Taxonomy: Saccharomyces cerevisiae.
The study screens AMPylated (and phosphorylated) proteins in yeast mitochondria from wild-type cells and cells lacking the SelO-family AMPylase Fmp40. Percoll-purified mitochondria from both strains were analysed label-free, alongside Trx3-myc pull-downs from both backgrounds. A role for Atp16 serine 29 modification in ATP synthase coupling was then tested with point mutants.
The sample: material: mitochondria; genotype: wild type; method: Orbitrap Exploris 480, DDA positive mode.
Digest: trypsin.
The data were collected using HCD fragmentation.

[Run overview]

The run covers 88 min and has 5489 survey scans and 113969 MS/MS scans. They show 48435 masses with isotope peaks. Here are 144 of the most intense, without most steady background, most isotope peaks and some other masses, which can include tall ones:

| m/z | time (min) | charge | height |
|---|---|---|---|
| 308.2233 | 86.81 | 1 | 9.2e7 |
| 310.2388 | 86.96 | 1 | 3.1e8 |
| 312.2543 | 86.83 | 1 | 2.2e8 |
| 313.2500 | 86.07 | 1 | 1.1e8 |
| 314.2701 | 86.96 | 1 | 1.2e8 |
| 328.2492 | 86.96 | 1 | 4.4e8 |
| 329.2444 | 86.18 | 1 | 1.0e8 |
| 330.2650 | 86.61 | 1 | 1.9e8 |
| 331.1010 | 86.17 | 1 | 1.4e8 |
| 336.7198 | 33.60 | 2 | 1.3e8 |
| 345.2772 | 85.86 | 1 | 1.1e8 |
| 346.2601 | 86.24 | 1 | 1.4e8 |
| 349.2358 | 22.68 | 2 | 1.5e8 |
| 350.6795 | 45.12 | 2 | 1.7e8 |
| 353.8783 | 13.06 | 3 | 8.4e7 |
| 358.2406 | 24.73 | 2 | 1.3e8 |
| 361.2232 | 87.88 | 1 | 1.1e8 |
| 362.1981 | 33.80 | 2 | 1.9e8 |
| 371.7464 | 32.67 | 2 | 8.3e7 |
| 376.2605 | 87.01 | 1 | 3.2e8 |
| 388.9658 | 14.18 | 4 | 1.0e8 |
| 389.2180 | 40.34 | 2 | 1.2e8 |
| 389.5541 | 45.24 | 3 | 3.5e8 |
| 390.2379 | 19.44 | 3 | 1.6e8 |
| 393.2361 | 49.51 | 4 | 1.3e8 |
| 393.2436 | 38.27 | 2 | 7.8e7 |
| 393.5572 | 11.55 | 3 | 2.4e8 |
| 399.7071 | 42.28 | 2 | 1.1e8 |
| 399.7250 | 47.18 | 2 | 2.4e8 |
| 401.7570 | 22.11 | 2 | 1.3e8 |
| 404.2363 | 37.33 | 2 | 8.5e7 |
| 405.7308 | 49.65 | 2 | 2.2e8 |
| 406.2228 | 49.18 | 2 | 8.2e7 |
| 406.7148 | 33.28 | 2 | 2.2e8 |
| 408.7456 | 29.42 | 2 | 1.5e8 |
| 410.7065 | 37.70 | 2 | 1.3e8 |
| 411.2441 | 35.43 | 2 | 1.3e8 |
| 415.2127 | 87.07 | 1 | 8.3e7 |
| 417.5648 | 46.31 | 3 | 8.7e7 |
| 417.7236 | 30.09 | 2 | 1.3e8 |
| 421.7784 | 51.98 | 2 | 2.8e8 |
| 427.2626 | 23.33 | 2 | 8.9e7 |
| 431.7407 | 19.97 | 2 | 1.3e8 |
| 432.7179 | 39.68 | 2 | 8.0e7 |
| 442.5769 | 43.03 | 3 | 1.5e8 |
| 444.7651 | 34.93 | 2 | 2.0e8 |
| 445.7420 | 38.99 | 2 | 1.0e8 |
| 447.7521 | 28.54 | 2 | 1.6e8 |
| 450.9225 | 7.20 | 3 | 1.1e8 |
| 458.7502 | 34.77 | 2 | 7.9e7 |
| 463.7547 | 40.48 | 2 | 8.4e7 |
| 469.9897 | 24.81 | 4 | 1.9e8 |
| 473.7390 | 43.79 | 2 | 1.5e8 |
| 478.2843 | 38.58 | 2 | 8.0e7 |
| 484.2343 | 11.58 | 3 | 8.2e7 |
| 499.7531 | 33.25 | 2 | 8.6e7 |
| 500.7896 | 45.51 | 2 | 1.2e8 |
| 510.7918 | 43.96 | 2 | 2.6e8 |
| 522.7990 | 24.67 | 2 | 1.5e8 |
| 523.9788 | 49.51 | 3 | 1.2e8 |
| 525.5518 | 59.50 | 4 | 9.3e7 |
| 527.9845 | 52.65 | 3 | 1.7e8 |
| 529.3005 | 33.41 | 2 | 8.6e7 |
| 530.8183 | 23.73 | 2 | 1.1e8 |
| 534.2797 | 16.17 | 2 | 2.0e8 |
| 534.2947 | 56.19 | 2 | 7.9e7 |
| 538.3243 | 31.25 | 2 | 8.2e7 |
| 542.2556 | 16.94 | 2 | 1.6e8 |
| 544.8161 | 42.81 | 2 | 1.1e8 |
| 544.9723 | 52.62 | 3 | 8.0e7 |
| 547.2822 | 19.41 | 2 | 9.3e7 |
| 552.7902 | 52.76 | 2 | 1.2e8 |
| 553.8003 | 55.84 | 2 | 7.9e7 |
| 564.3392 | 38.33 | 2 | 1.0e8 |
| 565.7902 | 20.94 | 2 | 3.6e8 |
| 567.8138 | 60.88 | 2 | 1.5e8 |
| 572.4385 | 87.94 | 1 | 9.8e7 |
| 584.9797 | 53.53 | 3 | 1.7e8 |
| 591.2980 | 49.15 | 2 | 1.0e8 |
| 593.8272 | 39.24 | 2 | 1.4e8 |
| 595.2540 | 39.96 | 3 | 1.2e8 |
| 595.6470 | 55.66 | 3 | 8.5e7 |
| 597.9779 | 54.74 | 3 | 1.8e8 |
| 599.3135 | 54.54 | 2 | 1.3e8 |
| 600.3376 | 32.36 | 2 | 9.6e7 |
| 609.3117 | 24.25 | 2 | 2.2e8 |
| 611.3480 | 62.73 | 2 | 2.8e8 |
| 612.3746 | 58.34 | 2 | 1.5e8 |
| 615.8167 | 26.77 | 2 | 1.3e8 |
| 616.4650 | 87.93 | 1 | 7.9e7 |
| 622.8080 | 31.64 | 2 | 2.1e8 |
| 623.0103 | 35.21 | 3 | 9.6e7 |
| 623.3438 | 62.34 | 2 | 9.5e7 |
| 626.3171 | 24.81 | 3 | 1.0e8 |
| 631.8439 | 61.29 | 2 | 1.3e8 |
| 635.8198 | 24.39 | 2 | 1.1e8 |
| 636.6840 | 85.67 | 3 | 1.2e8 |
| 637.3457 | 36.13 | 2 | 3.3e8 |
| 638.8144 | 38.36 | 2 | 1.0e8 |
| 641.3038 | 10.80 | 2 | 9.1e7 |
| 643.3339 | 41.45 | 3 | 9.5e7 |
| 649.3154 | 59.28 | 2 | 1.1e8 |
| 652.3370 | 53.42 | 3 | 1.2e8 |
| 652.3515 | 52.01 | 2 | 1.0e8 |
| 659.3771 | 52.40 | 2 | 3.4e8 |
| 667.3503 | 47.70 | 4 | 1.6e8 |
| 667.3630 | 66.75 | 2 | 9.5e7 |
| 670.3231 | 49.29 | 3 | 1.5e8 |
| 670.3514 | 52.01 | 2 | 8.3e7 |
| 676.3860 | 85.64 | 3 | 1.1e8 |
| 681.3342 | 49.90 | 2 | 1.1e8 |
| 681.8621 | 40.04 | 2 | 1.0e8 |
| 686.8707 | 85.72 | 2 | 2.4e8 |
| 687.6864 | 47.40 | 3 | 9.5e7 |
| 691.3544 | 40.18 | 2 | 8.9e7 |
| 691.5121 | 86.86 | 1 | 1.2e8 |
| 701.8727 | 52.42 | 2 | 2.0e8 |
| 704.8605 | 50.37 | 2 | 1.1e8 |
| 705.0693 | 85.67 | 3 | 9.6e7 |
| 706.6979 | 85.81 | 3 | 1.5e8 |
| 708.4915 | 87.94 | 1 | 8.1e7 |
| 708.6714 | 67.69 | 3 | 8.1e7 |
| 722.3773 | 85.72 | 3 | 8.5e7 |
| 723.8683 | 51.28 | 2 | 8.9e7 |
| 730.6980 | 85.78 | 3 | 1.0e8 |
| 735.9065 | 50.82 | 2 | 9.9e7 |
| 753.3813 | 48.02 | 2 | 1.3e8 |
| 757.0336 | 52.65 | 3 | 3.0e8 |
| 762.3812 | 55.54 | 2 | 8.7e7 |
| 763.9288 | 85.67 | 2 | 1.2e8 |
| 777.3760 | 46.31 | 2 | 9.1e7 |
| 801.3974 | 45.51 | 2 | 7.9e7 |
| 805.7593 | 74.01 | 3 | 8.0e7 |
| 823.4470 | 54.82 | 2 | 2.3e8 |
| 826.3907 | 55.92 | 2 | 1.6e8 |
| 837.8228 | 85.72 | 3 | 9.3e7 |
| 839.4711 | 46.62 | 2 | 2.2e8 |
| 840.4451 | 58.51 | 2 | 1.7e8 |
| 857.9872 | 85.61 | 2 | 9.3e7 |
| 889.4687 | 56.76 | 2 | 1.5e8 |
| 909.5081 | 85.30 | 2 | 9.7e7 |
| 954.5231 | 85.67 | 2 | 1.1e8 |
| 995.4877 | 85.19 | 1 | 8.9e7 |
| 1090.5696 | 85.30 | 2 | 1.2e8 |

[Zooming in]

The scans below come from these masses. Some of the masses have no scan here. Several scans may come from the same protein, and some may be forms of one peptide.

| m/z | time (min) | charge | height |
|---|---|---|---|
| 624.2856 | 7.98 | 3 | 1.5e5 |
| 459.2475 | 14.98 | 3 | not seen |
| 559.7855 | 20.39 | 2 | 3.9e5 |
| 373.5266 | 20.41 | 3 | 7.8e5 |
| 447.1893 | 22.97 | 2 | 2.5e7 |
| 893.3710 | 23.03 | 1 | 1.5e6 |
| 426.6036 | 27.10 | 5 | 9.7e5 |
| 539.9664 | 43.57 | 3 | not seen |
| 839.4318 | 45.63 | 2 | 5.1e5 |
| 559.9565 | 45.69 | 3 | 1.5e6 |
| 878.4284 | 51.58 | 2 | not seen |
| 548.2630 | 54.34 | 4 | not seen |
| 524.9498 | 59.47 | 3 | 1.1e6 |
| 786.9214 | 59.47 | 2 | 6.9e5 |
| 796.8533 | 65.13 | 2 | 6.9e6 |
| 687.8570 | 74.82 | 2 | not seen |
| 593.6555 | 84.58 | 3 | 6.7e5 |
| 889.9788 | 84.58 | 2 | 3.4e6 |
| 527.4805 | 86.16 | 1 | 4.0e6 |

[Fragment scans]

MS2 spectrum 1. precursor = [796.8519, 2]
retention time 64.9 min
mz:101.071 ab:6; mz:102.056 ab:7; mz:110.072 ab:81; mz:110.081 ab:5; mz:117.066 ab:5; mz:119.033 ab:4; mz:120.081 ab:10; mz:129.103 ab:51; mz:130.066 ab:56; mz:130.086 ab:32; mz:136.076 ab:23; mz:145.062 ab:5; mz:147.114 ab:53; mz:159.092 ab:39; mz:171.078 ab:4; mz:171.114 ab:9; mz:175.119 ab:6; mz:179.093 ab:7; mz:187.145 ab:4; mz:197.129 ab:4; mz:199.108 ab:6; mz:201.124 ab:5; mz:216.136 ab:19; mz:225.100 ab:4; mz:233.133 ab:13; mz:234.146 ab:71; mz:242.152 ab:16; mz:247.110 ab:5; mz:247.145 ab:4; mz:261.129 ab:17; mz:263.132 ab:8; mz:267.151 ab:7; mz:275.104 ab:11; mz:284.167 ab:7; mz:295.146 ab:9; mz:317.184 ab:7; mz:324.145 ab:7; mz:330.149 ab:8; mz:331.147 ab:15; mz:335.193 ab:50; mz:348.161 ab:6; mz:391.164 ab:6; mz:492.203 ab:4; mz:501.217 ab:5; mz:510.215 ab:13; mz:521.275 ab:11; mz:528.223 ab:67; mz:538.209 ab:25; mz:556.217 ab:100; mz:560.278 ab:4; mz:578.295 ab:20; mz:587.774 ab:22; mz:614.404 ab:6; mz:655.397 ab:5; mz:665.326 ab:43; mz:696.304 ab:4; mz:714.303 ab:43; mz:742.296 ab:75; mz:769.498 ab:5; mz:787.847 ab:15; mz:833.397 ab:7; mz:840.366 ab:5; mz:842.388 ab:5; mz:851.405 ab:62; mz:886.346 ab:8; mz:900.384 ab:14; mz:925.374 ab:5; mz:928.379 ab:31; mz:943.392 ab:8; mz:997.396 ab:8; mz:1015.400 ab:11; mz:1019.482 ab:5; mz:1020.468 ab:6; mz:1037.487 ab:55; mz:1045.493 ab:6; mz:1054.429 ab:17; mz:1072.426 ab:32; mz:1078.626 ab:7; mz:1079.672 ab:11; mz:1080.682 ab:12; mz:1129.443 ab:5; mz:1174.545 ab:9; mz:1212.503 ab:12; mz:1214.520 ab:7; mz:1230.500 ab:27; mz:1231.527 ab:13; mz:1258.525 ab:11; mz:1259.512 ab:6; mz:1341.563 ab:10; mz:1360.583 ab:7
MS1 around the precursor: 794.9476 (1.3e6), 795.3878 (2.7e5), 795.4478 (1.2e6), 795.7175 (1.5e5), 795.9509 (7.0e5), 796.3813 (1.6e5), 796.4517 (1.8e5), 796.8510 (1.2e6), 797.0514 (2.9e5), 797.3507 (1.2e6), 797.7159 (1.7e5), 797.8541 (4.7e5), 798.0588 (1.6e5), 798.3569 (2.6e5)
Identified fragments: b5 at 556.217; Imm-H at 110.072; b6 at 742.296; y2 at 234.146; a5 at 528.223; y7 at 851.405; y8 at 1037.487; y1 at 147.114; y1-H2O at 129.103; y3 at 335.193; y6 at 665.326; a6 at 714.303; Imm-W at 159.092; b9 at 1072.426; y1-NH3 at 130.086; b7 at 928.379; b5-H2O at 538.209; Imm-Y at 136.076; y9(2+) at 587.774; y5 at 578.295; y2-H2O at 216.136; b9-H2O at 1054.429; prec-H2O(2+) at 787.847; a7 at 900.384; y4 at 521.275; b10 at 1258.525; b2 at 275.104; b8 at 1015.400; b11-H2O at 1341.563; y9 at 1174.545; b8-H2O at 997.396; y7-H2O at 833.397; internal-HW at 324.145; y3-H2O at 317.184; y8-NH3 at 1020.468; Imm-Q at 101.071; internal-GS-CO at 117.066; y8-H2O at 1019.482; a2 at 247.110; internal-GS at 145.062; internal-SH at 225.100; y5-H2O at 560.278
Likeliest peptide: [-17.0265]-QYGSHWWSGWTSK
Probability correct: 0.99
From: Mitochondrial outer membrane protein OM45 (OM45, P16547)

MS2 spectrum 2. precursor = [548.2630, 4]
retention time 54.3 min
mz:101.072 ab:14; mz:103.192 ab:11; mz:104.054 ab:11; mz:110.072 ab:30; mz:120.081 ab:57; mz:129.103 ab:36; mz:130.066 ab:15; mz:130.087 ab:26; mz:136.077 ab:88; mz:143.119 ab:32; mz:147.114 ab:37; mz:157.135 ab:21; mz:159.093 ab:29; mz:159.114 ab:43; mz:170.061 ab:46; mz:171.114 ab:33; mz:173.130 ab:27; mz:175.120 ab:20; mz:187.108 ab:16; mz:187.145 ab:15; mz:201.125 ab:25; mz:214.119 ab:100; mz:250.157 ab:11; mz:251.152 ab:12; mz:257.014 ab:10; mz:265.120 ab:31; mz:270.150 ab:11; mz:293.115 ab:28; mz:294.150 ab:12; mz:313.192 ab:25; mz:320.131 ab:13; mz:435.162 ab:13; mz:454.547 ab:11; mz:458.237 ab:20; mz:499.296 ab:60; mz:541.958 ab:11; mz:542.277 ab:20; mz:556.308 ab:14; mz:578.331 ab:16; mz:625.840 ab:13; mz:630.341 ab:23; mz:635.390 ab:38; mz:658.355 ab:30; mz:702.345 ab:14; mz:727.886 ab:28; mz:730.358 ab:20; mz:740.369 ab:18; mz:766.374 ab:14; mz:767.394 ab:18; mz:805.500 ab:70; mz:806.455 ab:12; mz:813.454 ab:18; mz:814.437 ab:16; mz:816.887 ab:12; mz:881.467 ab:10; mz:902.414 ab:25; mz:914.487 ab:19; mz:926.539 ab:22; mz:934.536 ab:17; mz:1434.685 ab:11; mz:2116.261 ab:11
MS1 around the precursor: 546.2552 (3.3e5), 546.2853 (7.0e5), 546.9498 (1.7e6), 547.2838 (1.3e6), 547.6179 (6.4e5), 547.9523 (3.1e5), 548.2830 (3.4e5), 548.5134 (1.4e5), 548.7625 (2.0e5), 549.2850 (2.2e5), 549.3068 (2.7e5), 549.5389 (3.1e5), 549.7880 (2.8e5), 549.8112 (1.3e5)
Identified fragments: y5 at 499.296; Imm-F at 120.081; Imm-H at 110.072; a2 at 173.130; y16(2+) at 902.414; b2 at 201.125; y6 at 630.341; y12(2+) at 730.358; y1 at 175.120; y7 at 767.394; y5(2+) at 250.157; Imm-M at 104.054
Likeliest peptide: VTSVGDGDNFHFFHMPGGIR
Probability correct: 0.90
From: Probable endonuclease LCL3 (LCL3, P53153)

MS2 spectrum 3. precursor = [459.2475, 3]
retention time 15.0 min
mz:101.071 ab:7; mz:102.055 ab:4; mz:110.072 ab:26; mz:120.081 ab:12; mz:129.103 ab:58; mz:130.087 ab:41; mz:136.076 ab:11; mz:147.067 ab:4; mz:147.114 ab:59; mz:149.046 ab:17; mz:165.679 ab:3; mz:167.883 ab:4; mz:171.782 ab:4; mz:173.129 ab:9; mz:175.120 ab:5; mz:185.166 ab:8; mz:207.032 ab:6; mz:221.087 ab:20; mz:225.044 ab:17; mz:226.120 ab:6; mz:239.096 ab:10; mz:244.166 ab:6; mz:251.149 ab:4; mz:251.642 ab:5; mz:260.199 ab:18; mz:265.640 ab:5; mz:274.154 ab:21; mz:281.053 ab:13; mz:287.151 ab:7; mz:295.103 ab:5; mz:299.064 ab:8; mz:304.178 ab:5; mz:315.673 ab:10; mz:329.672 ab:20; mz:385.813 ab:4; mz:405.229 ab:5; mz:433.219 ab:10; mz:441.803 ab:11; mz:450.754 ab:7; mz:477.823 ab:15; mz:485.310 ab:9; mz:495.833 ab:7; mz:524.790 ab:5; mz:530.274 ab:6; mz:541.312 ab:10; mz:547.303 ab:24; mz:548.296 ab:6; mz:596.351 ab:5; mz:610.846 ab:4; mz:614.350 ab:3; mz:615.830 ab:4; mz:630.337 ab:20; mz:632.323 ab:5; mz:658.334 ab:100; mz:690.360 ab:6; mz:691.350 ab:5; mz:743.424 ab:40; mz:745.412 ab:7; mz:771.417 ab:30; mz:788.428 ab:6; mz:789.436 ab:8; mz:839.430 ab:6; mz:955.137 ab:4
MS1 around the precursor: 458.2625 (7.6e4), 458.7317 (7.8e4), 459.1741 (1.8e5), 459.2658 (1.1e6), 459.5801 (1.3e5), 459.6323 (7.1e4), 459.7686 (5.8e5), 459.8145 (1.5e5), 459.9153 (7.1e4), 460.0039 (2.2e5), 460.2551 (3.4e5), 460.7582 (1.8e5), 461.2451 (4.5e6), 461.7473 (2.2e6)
Identified fragments: b6 at 658.334; y1 at 147.114; y1-H2O at 129.103; y1-NH3 at 130.087; a7 at 743.424; b7 at 771.417; a6 at 630.337; b6(2+) at 329.672; Imm-Q at 101.071; b5 at 530.274; b5(2+) at 265.640; Imm-E at 102.055
Likeliest peptide: TGKWGQLVEETK
Probability correct: 0.50
From: Uncharacterized protein YOR015W (YOR015W, Q12169), if the peptide is right

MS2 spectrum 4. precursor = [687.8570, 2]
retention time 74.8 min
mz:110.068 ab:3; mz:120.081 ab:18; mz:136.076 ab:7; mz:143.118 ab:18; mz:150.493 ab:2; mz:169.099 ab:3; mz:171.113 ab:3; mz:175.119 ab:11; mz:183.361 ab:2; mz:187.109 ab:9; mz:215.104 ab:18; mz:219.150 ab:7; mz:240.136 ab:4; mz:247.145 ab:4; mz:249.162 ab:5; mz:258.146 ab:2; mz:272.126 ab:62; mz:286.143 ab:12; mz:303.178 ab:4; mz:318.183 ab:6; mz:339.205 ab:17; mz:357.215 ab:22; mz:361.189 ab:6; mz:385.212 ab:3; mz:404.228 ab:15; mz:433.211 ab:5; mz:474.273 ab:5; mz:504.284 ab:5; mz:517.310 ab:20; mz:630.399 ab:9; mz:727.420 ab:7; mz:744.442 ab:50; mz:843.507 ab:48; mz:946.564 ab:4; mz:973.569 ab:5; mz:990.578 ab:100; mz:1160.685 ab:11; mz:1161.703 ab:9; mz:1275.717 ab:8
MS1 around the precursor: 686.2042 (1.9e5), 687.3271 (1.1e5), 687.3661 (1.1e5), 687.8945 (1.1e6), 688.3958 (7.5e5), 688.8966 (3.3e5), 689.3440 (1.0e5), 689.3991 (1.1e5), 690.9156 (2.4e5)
Identified fragments: y6 at 744.442; y7 at 843.507; b2 at 215.104; y1 at 175.119; a2 at 187.109; y5 at 630.399; y6-NH3 at 727.420
Likeliest peptide: DVDSDVNVSRLR
Probability correct: 0.65
From: ERAD-associated E3 ubiquitin-protein ligase DOA10 (SSM4, P40318), if the peptide is right

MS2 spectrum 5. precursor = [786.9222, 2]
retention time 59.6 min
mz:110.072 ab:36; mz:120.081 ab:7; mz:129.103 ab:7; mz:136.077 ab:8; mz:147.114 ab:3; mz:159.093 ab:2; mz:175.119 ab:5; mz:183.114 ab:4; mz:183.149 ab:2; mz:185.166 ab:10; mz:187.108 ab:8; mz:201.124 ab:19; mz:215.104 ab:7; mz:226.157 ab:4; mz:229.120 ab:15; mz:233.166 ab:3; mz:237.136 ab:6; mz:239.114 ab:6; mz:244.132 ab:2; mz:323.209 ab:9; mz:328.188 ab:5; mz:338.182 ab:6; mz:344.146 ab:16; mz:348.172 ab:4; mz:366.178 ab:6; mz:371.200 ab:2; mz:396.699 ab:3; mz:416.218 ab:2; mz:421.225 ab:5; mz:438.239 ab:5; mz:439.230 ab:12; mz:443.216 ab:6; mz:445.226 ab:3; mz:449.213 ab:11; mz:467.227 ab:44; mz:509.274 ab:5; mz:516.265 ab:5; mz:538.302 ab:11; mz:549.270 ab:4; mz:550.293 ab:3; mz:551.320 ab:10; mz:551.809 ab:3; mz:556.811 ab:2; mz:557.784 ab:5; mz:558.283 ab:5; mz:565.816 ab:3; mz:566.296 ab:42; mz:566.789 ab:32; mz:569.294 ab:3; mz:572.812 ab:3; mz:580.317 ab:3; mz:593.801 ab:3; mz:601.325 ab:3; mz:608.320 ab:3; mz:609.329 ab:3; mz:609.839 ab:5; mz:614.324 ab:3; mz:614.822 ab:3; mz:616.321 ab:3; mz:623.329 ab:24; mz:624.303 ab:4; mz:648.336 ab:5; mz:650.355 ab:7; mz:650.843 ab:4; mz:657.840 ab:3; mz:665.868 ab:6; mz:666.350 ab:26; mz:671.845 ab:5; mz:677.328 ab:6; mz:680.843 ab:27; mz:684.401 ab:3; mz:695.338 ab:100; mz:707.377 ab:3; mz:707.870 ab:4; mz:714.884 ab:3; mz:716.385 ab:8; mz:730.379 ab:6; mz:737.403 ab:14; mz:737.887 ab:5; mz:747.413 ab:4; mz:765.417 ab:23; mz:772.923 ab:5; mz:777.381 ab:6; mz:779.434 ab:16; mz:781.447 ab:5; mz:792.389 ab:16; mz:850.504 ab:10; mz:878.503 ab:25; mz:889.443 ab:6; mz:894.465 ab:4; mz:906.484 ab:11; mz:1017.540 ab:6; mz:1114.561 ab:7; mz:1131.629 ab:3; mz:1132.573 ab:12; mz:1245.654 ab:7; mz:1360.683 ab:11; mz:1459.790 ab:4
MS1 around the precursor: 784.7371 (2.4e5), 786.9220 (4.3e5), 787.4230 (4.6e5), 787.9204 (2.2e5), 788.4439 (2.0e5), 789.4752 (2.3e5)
Identified fragments: b6 at 695.338; Imm-H at 110.072; b10-H2O(2+) at 566.789; y11(2+) at 680.843; y5 at 666.350; y7 at 878.503; internal-EDV at 344.146; y6 at 779.434; b10-H2O at 1132.573; y11 at 1360.683; a2 at 185.166; Imm-Y at 136.077; y1-H2O at 129.103; b6-H2O at 677.328; internal-DVL at 328.188; y11-H2O(2+) at 671.845; y5-H2O at 648.336; b6(2+) at 348.172; y1 at 147.114; b5 at 580.317
Likeliest peptide: VLTHEDVLNEYLK
Probability correct: 0.98
From: Pre-mRNA-processing protein PRP40 (PRP40, P33203)

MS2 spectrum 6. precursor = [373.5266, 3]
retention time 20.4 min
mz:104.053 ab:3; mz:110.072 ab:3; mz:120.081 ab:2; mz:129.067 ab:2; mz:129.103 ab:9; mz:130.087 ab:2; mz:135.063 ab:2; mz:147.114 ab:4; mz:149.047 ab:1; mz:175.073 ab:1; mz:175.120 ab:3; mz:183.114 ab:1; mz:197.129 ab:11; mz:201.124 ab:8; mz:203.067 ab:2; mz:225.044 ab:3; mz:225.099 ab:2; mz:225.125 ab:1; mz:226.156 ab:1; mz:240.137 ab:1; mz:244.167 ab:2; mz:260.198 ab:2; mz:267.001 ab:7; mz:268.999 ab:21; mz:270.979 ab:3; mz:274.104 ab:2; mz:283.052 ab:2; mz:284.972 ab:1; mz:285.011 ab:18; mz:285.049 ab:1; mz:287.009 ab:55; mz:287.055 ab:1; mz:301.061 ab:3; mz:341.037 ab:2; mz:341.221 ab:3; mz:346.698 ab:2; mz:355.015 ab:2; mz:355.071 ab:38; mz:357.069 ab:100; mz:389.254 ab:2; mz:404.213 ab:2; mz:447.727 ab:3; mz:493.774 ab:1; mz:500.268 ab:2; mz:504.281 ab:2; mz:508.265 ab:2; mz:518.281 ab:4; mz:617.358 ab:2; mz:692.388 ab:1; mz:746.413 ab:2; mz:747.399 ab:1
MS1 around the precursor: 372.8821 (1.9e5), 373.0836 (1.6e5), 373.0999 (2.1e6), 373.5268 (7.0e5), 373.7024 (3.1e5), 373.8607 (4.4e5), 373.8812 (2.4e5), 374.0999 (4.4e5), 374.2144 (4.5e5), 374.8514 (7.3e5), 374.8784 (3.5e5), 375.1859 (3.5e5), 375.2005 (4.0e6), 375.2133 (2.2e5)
Identified fragments: a2 at 197.129; y1-H2O at 129.103; y1 at 147.114; y8(2+) at 447.727; Imm-H at 110.072; y1-NH3 at 130.087; y6(2+) at 346.698; y4 at 508.265; y7(2+) at 404.213; b2 at 225.125; y6 at 692.388
Likeliest peptide: [-17.0265]-QLSDALHSHK
Probability correct: 0.90
From: Glycine dehydrogenase (decarboxylating), mitochondrial (GCV2, P49095)

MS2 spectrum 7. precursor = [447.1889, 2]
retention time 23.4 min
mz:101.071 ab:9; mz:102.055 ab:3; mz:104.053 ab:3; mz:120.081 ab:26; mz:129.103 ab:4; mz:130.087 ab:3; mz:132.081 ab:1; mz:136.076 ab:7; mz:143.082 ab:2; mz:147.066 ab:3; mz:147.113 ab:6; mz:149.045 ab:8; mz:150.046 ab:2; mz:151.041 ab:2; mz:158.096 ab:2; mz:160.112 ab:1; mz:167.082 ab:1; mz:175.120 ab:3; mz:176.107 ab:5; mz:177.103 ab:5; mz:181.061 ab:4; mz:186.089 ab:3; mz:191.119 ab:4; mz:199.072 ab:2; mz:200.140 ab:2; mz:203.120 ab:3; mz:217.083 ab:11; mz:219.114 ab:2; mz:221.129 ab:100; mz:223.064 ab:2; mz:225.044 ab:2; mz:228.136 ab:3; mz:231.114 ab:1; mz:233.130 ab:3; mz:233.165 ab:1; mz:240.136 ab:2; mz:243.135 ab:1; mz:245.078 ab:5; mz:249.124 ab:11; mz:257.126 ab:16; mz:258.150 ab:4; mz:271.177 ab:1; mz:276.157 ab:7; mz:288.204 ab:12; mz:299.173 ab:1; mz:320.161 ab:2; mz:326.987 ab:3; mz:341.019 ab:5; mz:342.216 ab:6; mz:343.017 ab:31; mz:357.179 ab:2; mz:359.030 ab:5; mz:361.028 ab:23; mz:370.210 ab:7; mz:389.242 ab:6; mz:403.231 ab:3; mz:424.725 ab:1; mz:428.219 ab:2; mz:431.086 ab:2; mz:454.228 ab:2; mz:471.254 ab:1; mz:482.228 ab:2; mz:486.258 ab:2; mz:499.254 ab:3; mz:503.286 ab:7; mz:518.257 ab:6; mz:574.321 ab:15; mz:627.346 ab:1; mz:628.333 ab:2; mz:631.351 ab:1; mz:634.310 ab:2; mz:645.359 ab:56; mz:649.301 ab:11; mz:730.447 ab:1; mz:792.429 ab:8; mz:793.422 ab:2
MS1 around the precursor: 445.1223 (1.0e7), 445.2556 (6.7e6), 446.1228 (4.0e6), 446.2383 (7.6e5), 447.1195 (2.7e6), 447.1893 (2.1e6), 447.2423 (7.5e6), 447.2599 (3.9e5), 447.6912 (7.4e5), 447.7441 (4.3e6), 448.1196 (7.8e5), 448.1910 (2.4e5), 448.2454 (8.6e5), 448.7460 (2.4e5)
Identified fragments: y2 at 288.204; a2 at 217.083; y5 at 649.301; y4 at 518.257; b2 at 245.078; y3 at 403.231; Imm-E at 102.055; y1 at 175.120; Imm-M at 104.053; y2-NH3 at 271.177
Likeliest peptide: DEMDDLR
Probability correct: 0.90
From: Mitochondrial outer membrane protein OM45 (OM45, P16547)
Probably co-isolated: TFAANLEK, 2+, precursor 447.24. Ions: y1 at 147.113; b2 at 249.124; y2 at 276.157; b3 at 320.161; y3 at 389.242; y4 at 503.286; y5 at 574.321; y6 at 645.359; y7 at 792.429

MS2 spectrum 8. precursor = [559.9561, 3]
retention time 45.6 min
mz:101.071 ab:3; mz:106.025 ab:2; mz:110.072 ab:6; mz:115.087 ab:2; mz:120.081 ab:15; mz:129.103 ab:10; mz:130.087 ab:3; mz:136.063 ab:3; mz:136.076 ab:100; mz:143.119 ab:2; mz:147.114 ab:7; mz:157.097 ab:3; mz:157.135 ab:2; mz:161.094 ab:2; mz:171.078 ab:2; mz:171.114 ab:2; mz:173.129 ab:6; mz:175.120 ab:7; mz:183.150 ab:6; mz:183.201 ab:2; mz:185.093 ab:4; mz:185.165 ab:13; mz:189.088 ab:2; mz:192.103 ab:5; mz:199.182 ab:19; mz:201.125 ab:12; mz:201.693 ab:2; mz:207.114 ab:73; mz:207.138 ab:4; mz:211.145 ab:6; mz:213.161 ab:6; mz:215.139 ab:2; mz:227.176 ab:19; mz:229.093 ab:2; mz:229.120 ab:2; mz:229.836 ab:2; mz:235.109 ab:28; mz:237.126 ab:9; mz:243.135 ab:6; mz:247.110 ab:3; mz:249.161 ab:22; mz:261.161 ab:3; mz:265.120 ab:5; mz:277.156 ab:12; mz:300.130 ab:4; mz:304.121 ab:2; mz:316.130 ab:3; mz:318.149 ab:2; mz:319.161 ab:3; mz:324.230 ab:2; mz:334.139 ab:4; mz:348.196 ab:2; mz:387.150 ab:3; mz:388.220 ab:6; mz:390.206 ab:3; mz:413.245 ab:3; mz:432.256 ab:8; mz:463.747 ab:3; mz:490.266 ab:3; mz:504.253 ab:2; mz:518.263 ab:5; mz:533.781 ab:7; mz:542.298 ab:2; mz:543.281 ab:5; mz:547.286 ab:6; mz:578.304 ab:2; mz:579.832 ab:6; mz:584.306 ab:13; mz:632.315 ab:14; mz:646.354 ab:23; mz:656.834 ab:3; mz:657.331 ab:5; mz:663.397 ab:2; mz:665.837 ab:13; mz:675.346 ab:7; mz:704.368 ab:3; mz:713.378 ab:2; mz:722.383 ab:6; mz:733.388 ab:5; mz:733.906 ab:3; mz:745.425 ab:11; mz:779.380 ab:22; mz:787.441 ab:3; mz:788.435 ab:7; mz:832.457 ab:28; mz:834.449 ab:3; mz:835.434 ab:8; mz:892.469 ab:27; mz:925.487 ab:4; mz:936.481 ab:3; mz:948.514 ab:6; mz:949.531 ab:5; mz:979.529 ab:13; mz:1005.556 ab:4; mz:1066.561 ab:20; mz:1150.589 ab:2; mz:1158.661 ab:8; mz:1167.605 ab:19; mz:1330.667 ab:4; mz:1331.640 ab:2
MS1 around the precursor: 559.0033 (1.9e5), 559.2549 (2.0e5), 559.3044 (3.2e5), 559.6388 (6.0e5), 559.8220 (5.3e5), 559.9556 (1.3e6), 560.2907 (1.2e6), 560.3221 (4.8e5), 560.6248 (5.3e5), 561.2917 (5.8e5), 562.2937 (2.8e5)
Identified fragments: Imm-Y at 136.076; a2 at 207.114; b2 at 235.109; y7 at 832.457; y5 at 646.354; internal-YI-CO at 249.161; y9 at 1066.561; y10 at 1167.605; Imm-F at 120.081; y11(2+) at 665.837; y10(2+) at 584.306; y8 at 979.529; internal-YI at 277.156; y6 at 745.425; y1-H2O at 129.103; internal-YT-CO at 237.126; y3 at 432.256; y9(2+) at 533.781; y1 at 147.114; y4 at 547.286; y12(2+) at 722.383; y11-NH3(2+) at 657.331; internal-YT at 265.120; y11 at 1330.667; y8(2+) at 490.266; y11-H2O(2+) at 656.834; y1-NH3 at 130.087; internal-YT-H2O at 247.110; y12-H2O(2+) at 713.378; y10-NH3 at 1150.589; b3 at 348.196; internal-TS at 189.088; internal-TS-CO at 161.094; internal-TS-H2O at 171.078
Likeliest peptide: AYIYTSFSVVDREK
Probability correct: 0.99
From: Threonine dehydratase, mitochondrial (ILV1, P00927)

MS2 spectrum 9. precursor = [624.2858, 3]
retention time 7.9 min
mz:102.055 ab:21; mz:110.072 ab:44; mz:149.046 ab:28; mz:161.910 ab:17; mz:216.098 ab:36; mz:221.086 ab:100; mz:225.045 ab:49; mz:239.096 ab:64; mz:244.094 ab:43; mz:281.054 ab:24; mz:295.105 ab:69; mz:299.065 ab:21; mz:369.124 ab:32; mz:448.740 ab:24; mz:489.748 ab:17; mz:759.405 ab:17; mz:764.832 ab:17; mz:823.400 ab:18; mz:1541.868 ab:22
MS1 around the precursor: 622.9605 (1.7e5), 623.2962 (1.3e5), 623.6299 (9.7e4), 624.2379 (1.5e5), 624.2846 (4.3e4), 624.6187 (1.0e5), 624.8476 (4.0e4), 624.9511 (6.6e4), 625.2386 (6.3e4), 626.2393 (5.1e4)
Identified fragments: Imm-H at 110.072; b2 at 244.094; a2 at 216.098; Imm-E at 102.055; y7 at 823.400; y7-CH4SO at 759.405; y12(2+) at 764.832
Likeliest peptide: NEVFHM[+15.9949]HHSETAM[+15.9949]LR
Probability correct: 0.60
From: Glycine dehydrogenase (decarboxylating), mitochondrial (GCV2, P49095), if the peptide is right

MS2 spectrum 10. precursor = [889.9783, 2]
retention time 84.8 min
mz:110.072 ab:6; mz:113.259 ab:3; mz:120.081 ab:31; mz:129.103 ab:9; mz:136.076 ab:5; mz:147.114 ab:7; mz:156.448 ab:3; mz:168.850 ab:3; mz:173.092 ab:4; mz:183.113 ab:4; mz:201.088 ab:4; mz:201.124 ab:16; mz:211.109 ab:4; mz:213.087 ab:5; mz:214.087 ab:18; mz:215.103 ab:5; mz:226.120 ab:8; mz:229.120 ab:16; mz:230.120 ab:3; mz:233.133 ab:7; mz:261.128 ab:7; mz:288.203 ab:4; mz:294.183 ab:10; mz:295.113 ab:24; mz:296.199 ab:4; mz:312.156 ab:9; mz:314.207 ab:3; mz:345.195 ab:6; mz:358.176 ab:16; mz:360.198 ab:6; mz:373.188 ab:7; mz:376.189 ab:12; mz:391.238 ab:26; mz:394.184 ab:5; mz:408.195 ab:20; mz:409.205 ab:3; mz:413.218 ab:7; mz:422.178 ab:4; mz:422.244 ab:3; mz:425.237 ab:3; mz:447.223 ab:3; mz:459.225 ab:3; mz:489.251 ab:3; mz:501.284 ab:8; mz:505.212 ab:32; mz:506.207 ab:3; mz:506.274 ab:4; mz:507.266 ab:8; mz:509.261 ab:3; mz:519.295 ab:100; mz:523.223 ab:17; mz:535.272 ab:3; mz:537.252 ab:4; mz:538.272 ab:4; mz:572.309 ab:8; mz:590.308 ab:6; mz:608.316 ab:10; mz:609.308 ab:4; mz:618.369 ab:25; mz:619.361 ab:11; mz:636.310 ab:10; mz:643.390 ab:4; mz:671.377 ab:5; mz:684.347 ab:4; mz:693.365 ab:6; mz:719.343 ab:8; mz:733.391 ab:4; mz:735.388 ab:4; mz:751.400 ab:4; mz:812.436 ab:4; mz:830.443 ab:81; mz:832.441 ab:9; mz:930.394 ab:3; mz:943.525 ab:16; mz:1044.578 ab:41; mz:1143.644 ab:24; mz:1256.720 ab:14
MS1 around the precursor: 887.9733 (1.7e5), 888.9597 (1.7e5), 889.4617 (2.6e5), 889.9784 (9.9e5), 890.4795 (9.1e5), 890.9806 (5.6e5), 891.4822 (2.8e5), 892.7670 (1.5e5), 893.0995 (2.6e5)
Identified fragments: y5 at 519.295; y8 at 830.443; y10 at 1044.578; b4-H2O at 505.212; Imm-F at 120.081; y6 at 618.369; y11 at 1143.644; internal-FM[+15.9949] at 295.113; internal-FM[+15.9949]L at 408.195; b4 at 523.223; b2 at 229.120; a2 at 201.124; b3-H2O at 358.176; y9 at 943.525; y12 at 1256.720; b3 at 376.189; b5 at 636.310; y2 at 294.183; a5 at 608.316; internal-PDV at 312.156; y1-H2O at 129.103; b5-CH4SO at 572.309; internal-PGA at 226.120; internal-VFM[+15.9949]L at 507.266; y1 at 147.114; internal-M[+15.9949]L-CO at 233.133; internal-PGAF at 373.188; internal-M[+15.9949]L at 261.128; internal-M[+15.9949]LV at 360.198; internal-PD at 213.087; internal-DV at 215.103; internal-VFM[+15.9949] at 394.184; b6-CH4SO at 671.377; y7 at 733.391; b2-H2O at 211.109; b6 at 735.388; internal-LVT-H2O at 296.199; y8-H2O at 812.436; b4-CH4SO at 459.225; internal-LVT at 314.207; y4 at 422.244
Likeliest peptide: EVFM[+15.9949]LVTLPDVPGAFK
Probability correct: 0.99
From: Threonine dehydratase, mitochondrial (ILV1, P00927)

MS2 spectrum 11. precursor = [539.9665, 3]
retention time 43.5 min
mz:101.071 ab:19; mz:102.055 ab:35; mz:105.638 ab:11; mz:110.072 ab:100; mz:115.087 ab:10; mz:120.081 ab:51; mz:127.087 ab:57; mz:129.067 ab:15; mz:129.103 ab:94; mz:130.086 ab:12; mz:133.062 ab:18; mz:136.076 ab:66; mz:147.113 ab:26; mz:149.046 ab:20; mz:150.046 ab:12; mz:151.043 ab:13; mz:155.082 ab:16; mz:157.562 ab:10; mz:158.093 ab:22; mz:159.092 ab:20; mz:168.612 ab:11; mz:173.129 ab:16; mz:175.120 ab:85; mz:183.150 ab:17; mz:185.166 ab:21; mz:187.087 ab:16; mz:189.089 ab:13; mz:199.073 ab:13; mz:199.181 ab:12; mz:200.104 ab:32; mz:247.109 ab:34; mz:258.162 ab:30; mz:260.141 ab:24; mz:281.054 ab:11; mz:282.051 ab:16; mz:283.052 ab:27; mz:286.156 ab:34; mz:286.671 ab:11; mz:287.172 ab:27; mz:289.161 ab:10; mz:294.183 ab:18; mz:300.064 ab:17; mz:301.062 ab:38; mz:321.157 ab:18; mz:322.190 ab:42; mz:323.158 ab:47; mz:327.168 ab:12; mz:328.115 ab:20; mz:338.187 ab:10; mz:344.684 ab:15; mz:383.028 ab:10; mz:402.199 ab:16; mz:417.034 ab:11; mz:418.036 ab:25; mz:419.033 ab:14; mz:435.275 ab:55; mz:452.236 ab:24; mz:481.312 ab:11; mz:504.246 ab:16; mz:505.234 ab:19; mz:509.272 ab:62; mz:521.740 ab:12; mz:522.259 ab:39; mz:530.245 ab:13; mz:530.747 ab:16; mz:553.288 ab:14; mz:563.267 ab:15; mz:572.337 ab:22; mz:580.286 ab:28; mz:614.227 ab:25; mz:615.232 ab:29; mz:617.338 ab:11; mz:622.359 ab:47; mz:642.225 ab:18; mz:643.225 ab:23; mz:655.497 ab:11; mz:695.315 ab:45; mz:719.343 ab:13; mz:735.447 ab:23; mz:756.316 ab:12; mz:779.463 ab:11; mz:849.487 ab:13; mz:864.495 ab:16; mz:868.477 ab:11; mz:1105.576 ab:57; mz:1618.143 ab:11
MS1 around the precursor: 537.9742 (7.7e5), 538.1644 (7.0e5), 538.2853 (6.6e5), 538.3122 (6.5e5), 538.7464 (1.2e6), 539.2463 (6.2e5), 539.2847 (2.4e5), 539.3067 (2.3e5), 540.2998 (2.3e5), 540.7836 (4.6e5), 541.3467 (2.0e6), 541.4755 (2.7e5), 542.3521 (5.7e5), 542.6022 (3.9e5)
Identified fragments: y1 at 175.120; Imm-Y at 136.076; y9 at 1105.576; y5 at 695.315; b2 at 286.156; a2 at 258.162; y4 at 580.286; y1-NH3 at 158.093; Imm-W at 159.092; Imm-Q at 101.071; y9(2+) at 553.288; y10(2+) at 617.338; y2 at 289.161
Likeliest peptide: VWVKPLSIDQYNR
Probability correct: 0.99
From: Probable endonuclease LCL3 (LCL3, P53153)

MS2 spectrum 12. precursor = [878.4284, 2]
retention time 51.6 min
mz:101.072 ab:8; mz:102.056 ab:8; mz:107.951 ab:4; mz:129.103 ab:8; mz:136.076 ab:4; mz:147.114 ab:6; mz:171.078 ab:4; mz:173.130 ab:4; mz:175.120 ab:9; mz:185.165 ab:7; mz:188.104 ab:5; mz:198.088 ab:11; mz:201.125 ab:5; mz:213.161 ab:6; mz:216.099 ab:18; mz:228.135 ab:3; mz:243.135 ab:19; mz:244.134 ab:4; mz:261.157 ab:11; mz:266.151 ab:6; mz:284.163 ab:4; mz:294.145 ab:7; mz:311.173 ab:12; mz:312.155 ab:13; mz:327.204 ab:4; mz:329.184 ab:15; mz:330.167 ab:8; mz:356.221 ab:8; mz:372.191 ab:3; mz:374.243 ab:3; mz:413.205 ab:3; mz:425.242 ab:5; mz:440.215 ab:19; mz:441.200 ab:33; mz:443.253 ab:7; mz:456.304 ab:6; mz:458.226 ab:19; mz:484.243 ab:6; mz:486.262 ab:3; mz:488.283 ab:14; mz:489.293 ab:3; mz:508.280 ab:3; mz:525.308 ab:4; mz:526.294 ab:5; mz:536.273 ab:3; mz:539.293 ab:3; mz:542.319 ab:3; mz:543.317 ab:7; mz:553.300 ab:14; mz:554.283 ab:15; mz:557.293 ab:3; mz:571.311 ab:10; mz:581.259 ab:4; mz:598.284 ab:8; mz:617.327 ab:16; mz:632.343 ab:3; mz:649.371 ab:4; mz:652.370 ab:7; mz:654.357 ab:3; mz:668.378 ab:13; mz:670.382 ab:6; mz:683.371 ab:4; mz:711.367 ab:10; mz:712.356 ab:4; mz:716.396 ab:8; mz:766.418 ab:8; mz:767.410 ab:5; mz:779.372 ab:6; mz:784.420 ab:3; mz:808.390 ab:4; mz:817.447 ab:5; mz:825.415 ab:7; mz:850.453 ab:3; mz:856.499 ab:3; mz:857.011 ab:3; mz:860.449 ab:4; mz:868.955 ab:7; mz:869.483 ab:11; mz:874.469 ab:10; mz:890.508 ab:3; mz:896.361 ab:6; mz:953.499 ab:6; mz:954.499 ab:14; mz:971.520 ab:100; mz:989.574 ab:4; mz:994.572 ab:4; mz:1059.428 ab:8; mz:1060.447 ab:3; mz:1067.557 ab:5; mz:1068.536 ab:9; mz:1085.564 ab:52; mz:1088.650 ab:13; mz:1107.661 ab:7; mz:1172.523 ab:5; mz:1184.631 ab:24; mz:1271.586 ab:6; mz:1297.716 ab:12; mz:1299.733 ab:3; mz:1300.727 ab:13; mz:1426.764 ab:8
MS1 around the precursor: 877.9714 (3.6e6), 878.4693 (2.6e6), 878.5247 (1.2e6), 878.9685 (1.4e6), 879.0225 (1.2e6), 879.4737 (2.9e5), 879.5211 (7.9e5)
Identified fragments: no assignments
Likeliest peptide: not identified

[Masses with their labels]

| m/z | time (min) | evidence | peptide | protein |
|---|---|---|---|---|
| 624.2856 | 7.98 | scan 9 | NEVFHM[+15.9949]HHSETAM[+15.9949]LR (uncertain) | GCV2, if the peptide is right |
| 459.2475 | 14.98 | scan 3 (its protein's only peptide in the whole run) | TGKWGQLVEETK (only a guess) | YOR015W, if the peptide is right (rests on one peptide) |
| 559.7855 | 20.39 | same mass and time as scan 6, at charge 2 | [-17.0265]-QLSDALHSHK | GCV2 |
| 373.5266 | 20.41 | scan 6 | [-17.0265]-QLSDALHSHK | GCV2 |
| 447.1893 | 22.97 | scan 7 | DEMDDLR | OM45 |
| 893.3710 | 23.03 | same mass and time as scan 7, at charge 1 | DEMDDLR | OM45 |
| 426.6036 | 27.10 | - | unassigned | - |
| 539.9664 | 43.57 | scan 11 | VWVKPLSIDQYNR | LCL3 |
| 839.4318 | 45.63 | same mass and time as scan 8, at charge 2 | AYIYTSFSVVDREK | ILV1 |
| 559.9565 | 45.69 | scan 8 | AYIYTSFSVVDREK | ILV1 |
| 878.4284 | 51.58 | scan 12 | unassigned | - |
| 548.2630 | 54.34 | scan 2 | VTSVGDGDNFHFFHMPGGIR | LCL3 |
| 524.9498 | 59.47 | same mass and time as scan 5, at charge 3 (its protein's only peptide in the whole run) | VLTHEDVLNEYLK | PRP40 (rests on one peptide) |
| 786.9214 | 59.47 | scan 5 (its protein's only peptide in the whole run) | VLTHEDVLNEYLK | PRP40 (rests on one peptide) |
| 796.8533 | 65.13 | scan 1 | [-17.0265]-QYGSHWWSGWTSK | OM45 |
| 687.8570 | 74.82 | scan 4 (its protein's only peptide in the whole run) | DVDSDVNVSRLR (uncertain) | SSM4, if the peptide is right (rests on one peptide) |
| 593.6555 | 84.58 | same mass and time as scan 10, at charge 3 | EVFM[+15.9949]LVTLPDVPGAFK | ILV1 |
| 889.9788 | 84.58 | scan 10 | EVFM[+15.9949]LVTLPDVPGAFK | ILV1 |
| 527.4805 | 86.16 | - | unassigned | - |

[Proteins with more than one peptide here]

- Scans 1 and 7: 2 peptides of Mitochondrial outer membrane protein OM45 (OM45, P16547). These scans cover residues 298-304 and 334-346 of its 393 residues.
- Scans 2 and 11: 2 peptides of Probable endonuclease LCL3 (LCL3, P53153). These scans cover residues 59-78 and 187-199 of its 274 residues.
- Scans 8 and 10: 2 peptides of Threonine dehydratase, mitochondrial (ILV1, P00927). These scans cover residues 392-407 and 439-452 of its 576 residues.